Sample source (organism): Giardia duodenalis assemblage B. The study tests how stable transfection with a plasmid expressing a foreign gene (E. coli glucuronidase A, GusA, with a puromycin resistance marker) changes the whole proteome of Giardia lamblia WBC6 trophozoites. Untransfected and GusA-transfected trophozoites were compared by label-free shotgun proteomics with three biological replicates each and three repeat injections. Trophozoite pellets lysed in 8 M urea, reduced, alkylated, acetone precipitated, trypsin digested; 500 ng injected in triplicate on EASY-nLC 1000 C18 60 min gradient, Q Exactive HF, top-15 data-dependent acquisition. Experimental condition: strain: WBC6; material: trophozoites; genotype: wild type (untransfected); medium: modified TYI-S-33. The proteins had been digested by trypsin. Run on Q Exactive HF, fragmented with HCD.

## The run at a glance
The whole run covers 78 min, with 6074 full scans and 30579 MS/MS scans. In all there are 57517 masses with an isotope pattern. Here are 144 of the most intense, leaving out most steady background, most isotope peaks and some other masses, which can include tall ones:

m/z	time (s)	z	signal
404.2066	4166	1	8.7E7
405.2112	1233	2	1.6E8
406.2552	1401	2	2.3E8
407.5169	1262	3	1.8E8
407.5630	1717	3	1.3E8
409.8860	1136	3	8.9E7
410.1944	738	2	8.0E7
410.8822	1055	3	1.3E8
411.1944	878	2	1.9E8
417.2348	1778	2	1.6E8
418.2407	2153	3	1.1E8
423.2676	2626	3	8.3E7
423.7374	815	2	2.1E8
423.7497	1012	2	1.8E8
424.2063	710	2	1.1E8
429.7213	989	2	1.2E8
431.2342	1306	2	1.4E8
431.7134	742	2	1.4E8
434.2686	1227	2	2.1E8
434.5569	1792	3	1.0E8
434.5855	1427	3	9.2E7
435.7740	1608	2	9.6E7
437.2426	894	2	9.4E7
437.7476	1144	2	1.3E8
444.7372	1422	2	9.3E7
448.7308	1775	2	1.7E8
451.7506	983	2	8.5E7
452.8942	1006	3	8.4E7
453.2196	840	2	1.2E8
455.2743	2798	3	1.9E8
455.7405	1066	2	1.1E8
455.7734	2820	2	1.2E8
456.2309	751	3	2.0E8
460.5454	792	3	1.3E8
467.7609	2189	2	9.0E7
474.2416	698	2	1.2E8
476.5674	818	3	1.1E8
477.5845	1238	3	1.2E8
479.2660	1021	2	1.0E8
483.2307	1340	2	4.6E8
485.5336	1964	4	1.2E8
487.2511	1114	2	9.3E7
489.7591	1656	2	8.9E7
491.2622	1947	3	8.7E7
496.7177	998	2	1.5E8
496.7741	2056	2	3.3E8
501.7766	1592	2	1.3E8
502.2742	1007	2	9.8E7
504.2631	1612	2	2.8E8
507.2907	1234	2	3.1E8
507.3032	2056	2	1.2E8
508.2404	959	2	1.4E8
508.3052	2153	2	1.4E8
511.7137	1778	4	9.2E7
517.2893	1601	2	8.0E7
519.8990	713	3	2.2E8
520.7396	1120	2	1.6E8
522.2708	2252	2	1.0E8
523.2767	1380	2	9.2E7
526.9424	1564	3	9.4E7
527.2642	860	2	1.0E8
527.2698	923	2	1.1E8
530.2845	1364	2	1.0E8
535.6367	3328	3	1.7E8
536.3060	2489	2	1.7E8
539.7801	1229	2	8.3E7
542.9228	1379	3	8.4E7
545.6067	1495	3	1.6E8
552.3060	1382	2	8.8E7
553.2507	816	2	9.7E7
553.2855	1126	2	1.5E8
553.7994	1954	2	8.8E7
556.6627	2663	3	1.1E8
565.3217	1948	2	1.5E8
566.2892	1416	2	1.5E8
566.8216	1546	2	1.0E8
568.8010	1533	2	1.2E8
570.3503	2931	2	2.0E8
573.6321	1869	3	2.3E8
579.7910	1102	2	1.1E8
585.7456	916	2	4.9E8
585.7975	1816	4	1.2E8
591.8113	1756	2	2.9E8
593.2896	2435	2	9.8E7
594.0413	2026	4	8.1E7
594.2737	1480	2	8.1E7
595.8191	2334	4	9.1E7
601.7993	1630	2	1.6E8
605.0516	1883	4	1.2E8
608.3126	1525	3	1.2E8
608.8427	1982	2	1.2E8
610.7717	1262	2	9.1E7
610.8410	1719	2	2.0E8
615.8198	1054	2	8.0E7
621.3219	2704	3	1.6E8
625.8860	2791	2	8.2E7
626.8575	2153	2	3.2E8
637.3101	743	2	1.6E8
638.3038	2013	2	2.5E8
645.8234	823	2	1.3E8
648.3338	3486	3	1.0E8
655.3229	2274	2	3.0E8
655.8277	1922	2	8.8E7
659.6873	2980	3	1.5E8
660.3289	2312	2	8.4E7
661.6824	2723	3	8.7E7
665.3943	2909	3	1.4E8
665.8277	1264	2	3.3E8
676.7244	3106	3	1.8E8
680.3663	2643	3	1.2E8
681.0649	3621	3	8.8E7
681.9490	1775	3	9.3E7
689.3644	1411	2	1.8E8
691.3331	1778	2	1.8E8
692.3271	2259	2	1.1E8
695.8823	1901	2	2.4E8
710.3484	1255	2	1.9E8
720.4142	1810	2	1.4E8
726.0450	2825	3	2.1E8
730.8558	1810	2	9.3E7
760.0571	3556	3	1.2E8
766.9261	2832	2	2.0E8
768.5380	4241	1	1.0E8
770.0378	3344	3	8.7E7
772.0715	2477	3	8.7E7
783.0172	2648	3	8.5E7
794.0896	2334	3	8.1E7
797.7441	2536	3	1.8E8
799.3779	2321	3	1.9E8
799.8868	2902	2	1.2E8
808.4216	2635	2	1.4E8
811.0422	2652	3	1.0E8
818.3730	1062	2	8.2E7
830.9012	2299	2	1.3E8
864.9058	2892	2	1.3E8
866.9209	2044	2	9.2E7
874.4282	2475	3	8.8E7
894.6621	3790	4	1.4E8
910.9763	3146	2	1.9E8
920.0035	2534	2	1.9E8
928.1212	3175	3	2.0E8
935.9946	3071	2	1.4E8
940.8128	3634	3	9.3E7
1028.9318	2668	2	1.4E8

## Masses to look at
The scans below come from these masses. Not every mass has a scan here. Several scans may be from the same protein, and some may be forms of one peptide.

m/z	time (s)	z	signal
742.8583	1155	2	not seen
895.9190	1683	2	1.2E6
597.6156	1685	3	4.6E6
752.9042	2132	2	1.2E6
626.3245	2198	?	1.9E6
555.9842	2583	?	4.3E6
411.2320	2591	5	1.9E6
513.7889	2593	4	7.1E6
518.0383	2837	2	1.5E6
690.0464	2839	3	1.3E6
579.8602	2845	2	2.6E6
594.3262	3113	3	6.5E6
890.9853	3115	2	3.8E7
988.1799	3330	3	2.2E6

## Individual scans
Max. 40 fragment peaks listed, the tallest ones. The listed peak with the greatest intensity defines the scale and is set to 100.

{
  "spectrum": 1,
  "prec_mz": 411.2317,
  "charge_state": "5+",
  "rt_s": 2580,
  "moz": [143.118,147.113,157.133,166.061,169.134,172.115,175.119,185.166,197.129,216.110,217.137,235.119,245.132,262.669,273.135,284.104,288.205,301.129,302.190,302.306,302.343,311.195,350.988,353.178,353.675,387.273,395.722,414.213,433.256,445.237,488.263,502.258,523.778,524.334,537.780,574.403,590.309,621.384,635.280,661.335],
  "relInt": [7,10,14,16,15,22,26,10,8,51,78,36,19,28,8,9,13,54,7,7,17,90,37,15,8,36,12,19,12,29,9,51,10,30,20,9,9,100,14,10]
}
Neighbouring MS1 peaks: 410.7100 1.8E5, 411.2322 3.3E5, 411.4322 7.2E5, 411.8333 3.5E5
Peaks accounted for:
mz,ion
175.119,y1+
288.205,y2+
387.273,y3+
524.334,y4+
262.669,y4++
621.384,y5+
311.195,y5++
433.256,y7++
301.129,b2+
414.213,b3+
353.178,b6++
445.237,b8++
502.258,b9++
537.780,b10++
273.135,a2+
217.137,int IM-CO
235.119,int PH
245.132,int IM
590.309,int PHGLAN
Sequence: YHIPHGLANAIMLPHVIR
How sure: 99%
Other candidates: none in contention
Source protein: Aldehyde-alcohol dehydrogenase (QR46_0787, A0A132NYN4)

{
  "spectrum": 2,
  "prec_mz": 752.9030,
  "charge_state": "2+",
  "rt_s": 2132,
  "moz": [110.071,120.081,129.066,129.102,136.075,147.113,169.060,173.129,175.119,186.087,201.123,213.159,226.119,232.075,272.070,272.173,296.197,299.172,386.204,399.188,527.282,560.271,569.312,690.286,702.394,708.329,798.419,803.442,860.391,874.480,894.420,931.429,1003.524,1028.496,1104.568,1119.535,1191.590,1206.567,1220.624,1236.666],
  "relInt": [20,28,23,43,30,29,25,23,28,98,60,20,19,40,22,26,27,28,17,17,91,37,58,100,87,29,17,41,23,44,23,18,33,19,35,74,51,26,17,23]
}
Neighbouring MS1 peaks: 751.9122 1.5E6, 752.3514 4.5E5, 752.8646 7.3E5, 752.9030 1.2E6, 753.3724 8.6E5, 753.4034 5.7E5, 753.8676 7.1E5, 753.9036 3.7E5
Peaks accounted for:
mz,ion
175.119,y1+
272.173,y2+
702.394,y6+
803.442,y7+
874.480,y8+
1003.524,y9+
1104.568,y10+
201.123,b2+
296.197,b3-H2O+
173.129,a2+
399.188,int EATP
136.075,Imm-Y
Sequence: ISLSTEATPAYVPR
How sure: 99%
Other candidates: none in contention

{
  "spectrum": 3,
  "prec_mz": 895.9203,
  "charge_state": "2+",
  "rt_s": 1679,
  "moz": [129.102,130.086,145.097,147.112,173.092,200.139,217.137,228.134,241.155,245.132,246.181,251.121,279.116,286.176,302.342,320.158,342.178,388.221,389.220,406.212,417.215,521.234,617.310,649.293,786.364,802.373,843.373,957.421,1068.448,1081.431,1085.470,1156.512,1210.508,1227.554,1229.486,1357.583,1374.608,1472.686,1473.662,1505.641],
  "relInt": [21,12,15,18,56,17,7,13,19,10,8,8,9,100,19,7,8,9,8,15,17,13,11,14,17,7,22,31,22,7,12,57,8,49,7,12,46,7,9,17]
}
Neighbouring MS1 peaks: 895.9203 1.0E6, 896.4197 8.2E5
Peaks accounted for:
mz,ion
147.112,y1+
246.181,y2+
406.212,y3+
521.234,y4+
649.293,y5+
786.364,y6+
843.373,y7+
957.421,y8+
1085.470,y9+
1156.512,y10+
1227.554,y11+
1374.608,y12+
1505.641,y13+
173.092,b2+
286.176,b3+
417.215,b4+
129.102,y1-H2O+
130.086,y1-NH3+
1068.448,y9-NH3+
1210.508,y11-NH3+
1357.583,y12-NH3+
617.310,b6-H2O+
145.097,a2+
389.220,a4+
217.137,int LM-CO
245.132,int LM
251.121,int MF-CO
279.116,int MF
Sequence: TALMFAAQNGHQDC(cam)VK
How sure: 99%
Other candidates: none in contention

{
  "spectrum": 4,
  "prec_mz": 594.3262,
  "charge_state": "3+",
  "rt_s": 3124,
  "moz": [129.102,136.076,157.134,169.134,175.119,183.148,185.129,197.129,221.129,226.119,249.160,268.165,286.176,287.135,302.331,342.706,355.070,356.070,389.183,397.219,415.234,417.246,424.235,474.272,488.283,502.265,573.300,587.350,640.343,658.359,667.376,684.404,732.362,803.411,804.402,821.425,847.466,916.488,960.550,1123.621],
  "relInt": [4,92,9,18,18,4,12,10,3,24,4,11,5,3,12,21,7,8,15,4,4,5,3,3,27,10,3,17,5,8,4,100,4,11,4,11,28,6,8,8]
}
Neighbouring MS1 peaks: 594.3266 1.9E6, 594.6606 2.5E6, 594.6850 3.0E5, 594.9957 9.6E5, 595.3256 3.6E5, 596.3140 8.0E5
Peaks accounted for:
mz,ion
175.119,y1+
417.246,y3+
488.283,y4+
587.350,y5+
684.404,y6+
342.706,y6++
847.466,y7+
424.235,y7++
960.550,y8+
1123.621,y9+
185.129,b2+
286.176,b3+
658.359,b6+
821.425,b7+
287.135,y2-NH3+
667.376,y6-NH3+
268.165,b3-H2O+
415.234,b4-H2O+
640.343,b6-H2O+
803.411,b7-H2O+
916.488,b8-H2O+
157.134,a2+
169.134,int PV-CO
197.129,int PV
226.119,int PQ
389.183,int PQY
502.265,int PQYL
136.076,Imm-Y
Sequence: IATFPQYLYPVALER
How sure: 99%
Other candidates: none in contention
Source protein: Aldehyde-alcohol dehydrogenase (QR46_0787, A0A132NYN4)

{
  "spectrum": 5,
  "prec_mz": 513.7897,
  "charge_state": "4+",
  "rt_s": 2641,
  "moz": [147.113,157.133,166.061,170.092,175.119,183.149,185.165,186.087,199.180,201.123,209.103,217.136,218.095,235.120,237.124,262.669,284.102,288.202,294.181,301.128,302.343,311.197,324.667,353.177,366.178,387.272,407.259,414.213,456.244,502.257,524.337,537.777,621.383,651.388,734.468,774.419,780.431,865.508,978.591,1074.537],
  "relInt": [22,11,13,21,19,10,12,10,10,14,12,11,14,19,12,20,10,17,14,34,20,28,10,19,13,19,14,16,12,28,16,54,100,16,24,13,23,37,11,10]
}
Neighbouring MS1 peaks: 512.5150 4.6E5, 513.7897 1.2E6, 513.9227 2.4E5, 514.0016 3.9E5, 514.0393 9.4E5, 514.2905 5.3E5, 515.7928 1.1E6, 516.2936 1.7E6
Same neutral mass as scan 1, in a different charge state. The peaks in common include scan 1's b9++, b10++, y1+, y2+, y3+, y4++, y5+ and y5++.
Peaks accounted for:
mz,ion
175.119,y1+
288.202,y2+
387.272,y3+
262.669,y4++
621.383,y5+
311.197,y5++
734.468,y6+
865.508,y7+
978.591,y8+
301.128,b2+
414.213,b3+
324.667,b5++
353.177,b6++
502.257,b9++
537.777,b10++
186.087,int AN
235.120,int PH
Sequence: YHIPHGLANAIMLPHVIR
How sure: 99%
Other candidates: none in contention
Source protein: Aldehyde-alcohol dehydrogenase (QR46_0787, A0A132NYN4)

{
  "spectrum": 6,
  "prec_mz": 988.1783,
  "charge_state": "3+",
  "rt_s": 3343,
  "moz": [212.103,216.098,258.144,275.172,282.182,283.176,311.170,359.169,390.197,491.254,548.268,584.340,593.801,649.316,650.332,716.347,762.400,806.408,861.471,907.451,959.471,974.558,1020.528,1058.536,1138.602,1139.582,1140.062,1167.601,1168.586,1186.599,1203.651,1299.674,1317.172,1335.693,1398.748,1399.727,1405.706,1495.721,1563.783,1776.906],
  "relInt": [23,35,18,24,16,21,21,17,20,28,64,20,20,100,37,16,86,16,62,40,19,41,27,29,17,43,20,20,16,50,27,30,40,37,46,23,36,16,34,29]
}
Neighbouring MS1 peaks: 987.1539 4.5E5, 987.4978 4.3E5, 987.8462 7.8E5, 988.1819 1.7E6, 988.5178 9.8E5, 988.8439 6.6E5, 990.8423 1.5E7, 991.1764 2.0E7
Peaks accounted for:
mz,ion
275.172,y2+
390.197,y3+
491.254,y4+
548.268,y5+
649.316,y6+
762.400,y7+
861.471,y8+
974.558,y9+
1203.651,y11+
1405.706,y13+
1563.783,y15+
716.347,b7+
959.471,b9+
1058.536,b10+
1186.599,b11+
593.801,b11++
1299.674,b12+
1398.748,b13+
258.144,y2-NH3+
1168.586,b11-H2O+
1335.693,b26-NH3++
Sequence: DGESTLLKDVQLVSASDTQLVITGTDQK selected as M+1
How sure: 99%
Other candidates: none in contention

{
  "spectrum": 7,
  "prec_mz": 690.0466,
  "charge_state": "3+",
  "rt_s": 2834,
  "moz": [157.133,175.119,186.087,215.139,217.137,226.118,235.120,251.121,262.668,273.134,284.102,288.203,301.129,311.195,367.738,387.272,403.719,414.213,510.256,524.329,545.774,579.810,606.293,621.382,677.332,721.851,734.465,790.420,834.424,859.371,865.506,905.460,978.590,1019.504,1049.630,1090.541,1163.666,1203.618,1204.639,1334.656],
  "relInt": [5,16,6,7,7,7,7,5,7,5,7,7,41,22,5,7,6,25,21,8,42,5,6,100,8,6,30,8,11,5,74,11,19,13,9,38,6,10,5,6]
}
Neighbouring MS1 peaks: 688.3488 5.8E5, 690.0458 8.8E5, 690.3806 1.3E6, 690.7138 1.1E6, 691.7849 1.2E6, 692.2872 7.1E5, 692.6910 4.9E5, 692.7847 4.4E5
Compared with scan 5, this peptide measures about 15.99 Da heavier. The peaks in common include scan 5's y2+, y3+, y4++, y5+, y5++, y6+, y7+ and y8+. Shifted by that mass, divided by the ion's charge: scan 5's b9++ to 510.256, b10++ to 545.774.
Peaks accounted for:
mz,ion
175.119,y1+
288.203,y2+
387.272,y3+
524.329,y4+
262.668,y4++
621.382,y5+
311.195,y5++
734.465,y6+
367.738,y6++
865.506,y7+
978.590,y8+
1049.630,y9+
1163.666,y10+
301.129,b2+
414.213,b3+
834.424,b7+
905.460,b8+
1019.504,b9+
510.256,b9++
1090.541,b10+
545.774,b10++
1203.618,b11+
1334.656,b12+
273.134,a2+
186.087,int AN
235.120,int PH
Sequence: YHIPH(ox)GLANAIMLPHVIR
How sure: 65%
Other candidates: YHIP(ox)HGLANAIMLPHVIR - 35%
Positional isomers that this scan does not fully resolve.
Source protein: Aldehyde-alcohol dehydrogenase (QR46_0787, A0A132NYN4)

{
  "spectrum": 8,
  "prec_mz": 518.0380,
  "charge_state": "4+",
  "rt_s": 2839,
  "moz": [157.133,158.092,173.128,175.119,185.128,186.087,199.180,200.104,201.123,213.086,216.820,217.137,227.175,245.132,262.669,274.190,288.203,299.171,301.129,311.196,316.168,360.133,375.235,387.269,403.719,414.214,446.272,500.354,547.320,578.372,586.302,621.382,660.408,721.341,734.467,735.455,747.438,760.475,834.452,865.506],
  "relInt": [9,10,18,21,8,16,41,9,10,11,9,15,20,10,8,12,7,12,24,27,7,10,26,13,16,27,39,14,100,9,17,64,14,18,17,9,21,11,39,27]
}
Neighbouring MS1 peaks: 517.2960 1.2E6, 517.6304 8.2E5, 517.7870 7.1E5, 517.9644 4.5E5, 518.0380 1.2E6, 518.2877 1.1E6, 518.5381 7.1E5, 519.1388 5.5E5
Peaks accounted for:
mz,ion
175.119,y1+
288.203,y2+
387.269,y3+
262.669,y4++
621.382,y5+
311.196,y5++
734.467,y6+
301.129,b2+
414.214,b3+
158.092,y1-NH3+
299.171,int LAN
Sequence: YHIPHGLANAIM(ox)LPHVIR selected as M+1
How sure: 70%
Other candidates: YHIPH(ox)GLANAIMLPHVIR selected as M+1 - 15%
Positional isomers that this scan does not fully resolve.
Source protein: Aldehyde-alcohol dehydrogenase (QR46_0787, A0A132NYN4)

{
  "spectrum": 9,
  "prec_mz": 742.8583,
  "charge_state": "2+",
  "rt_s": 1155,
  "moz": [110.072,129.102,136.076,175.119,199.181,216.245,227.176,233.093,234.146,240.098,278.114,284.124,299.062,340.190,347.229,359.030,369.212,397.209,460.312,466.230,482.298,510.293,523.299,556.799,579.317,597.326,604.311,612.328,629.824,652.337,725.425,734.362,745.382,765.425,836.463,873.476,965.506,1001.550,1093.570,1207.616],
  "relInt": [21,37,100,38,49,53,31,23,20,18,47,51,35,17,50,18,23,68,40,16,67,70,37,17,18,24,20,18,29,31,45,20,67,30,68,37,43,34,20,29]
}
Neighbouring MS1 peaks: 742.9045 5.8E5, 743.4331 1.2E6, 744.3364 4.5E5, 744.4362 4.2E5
Peaks accounted for:
mz,ion
523.299,y4+
652.337,y5+
765.425,y6+
836.463,y7+
965.506,y8+
1093.570,y9+
1207.616,y10+
604.311,y10++
278.114,b2+
129.102,y1-H2O+
136.076,Imm-Y
Sequence: YNNQEALEGYRK
How sure: 99%
Other candidates: none in contention

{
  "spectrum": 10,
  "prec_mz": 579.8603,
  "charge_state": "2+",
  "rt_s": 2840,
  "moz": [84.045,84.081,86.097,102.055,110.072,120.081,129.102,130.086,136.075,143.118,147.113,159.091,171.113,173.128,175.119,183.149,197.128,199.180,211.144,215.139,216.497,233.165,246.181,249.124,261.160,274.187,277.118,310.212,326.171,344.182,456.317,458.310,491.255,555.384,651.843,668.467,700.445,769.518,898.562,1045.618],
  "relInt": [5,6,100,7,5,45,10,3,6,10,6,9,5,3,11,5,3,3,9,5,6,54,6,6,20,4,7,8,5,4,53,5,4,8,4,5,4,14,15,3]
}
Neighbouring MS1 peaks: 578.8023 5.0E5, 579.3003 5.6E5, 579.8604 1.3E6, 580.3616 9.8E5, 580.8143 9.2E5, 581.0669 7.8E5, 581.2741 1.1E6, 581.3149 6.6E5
Peaks accounted for:
mz,ion
147.113,y1+
246.181,y2+
456.317,y4+
555.384,y5+
668.467,y6+
769.518,y7+
898.562,y8+
1045.618,y9+
261.160,b2+
491.255,b4+
129.102,y1-H2O+
130.086,y1-NH3+
233.165,a2+
183.149,int PL-CO
197.128,int VP
211.144,int PL
215.139,int TL
249.124,int FE-CO
277.118,int FE
310.212,int LVP
326.171,int ETL-H2O
344.182,int ETL
84.045,Imm-E-H2O
84.081,Imm-K-NH3
86.097,Imm-L/I
102.055,Imm-E
120.081,Imm-F
Sequence: IFETLVPLVK
How sure: 99%
Other candidates: none in contention

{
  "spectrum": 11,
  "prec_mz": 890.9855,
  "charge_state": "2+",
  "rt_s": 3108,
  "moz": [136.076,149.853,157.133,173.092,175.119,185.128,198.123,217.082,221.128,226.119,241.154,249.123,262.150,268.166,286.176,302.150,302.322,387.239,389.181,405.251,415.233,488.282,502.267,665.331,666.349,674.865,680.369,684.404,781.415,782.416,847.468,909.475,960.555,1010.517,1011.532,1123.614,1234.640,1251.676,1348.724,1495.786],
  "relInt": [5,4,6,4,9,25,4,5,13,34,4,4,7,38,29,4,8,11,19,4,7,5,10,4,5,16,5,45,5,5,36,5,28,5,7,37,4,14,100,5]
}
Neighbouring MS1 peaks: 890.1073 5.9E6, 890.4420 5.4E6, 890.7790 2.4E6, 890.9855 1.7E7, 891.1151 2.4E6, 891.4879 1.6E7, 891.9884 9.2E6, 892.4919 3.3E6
Same neutral mass as scan 4, at another charge and at about the same time. Recurring here: scan 4's b2+, b3+, y1+, y4+, y6+, y7+, y8+ and y9+.
Peaks accounted for:
mz,ion
175.119,y1+
488.282,y4+
684.404,y6+
847.468,y7+
960.555,y8+
1123.614,y9+
1251.676,y10+
1348.724,y11+
674.865,y11++
1495.786,y12+
185.128,b2+
286.176,b3+
1234.640,y10-NH3+
666.349,y11-NH3++
268.166,b3-H2O+
415.233,b4-H2O+
157.133,a2+
173.092,int AT
198.123,int PQ-CO
221.128,int TF-CO
226.119,int PQ
249.123,int TF
389.181,int PQY
502.267,int PQYL
665.331,int PQYLY
136.076,Imm-Y
Sequence: IATFPQYLYPVALER
How sure: 99%
Other candidates: none in contention
Source protein: Aldehyde-alcohol dehydrogenase (QR46_0787, A0A132NYN4)

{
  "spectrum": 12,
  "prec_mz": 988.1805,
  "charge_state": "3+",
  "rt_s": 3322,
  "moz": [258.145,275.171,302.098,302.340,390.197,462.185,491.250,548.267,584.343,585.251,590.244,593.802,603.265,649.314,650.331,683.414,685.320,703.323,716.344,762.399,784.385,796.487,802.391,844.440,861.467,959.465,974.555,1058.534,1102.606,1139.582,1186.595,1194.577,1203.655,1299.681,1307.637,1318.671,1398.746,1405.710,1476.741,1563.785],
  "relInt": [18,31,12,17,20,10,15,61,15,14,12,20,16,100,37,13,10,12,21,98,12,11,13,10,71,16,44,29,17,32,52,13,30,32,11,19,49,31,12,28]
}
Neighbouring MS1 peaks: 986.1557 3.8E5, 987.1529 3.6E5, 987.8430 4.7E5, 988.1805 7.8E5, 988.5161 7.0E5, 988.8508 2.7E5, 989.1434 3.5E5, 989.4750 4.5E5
Peaks accounted for:
mz,ion
275.171,y2+
390.197,y3+
491.250,y4+
548.267,y5+
649.314,y6+
762.399,y7+
861.467,y8+
974.555,y9+
1102.606,y10+
1203.655,y11+
1318.671,y12+
1405.710,y13+
1476.741,y14+
1563.785,y15+
302.098,b3+
603.265,b6+
716.344,b7+
844.440,b8+
959.465,b9+
1058.534,b10+
1186.595,b11+
593.802,b11++
1299.681,b12+
1398.746,b13+
258.145,y2-NH3+
585.251,b6-H2O+
Sequence: DGESTLLKDVQLVSASDTQLVITGTDQK selected as M+1
How sure: 99%
Other candidates: none in contention

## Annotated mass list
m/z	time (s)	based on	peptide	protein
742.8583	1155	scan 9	YNNQEALEGYRK	-
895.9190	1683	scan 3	TALMFAAQNGHQDC(cam)VK	-
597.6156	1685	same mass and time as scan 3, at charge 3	TALMFAAQNGHQDC(cam)VK	-
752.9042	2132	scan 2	ISLSTEATPAYVPR	-
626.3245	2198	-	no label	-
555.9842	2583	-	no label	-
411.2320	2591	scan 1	YHIPHGLANAIMLPHVIR	Aldehyde-alcohol dehydrogenase (A0A132NYN4)
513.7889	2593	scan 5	YHIPHGLANAIMLPHVIR	Aldehyde-alcohol dehydrogenase (A0A132NYN4)
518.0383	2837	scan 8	YHIPHGLANAIM(ox)LPHVIR selected as M+1 (site uncertain)	Aldehyde-alcohol dehydrogenase (A0A132NYN4)
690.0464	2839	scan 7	YHIPH(ox)GLANAIMLPHVIR (site uncertain)	Aldehyde-alcohol dehydrogenase (A0A132NYN4)
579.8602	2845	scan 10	IFETLVPLVK	-
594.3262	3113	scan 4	IATFPQYLYPVALER	Aldehyde-alcohol dehydrogenase (A0A132NYN4)
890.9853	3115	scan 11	IATFPQYLYPVALER	Aldehyde-alcohol dehydrogenase (A0A132NYN4)
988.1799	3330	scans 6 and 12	DGESTLLKDVQLVSASDTQLVITGTDQK selected as M+1	-

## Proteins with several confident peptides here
- Scans 1, 4, 5, 7, 8 and 11: 2 peptides of Aldehyde-alcohol dehydrogenase (QR46_0787, A0A132NYN4). These scans cover residues 753-770 and 780-794 of its 888 residues.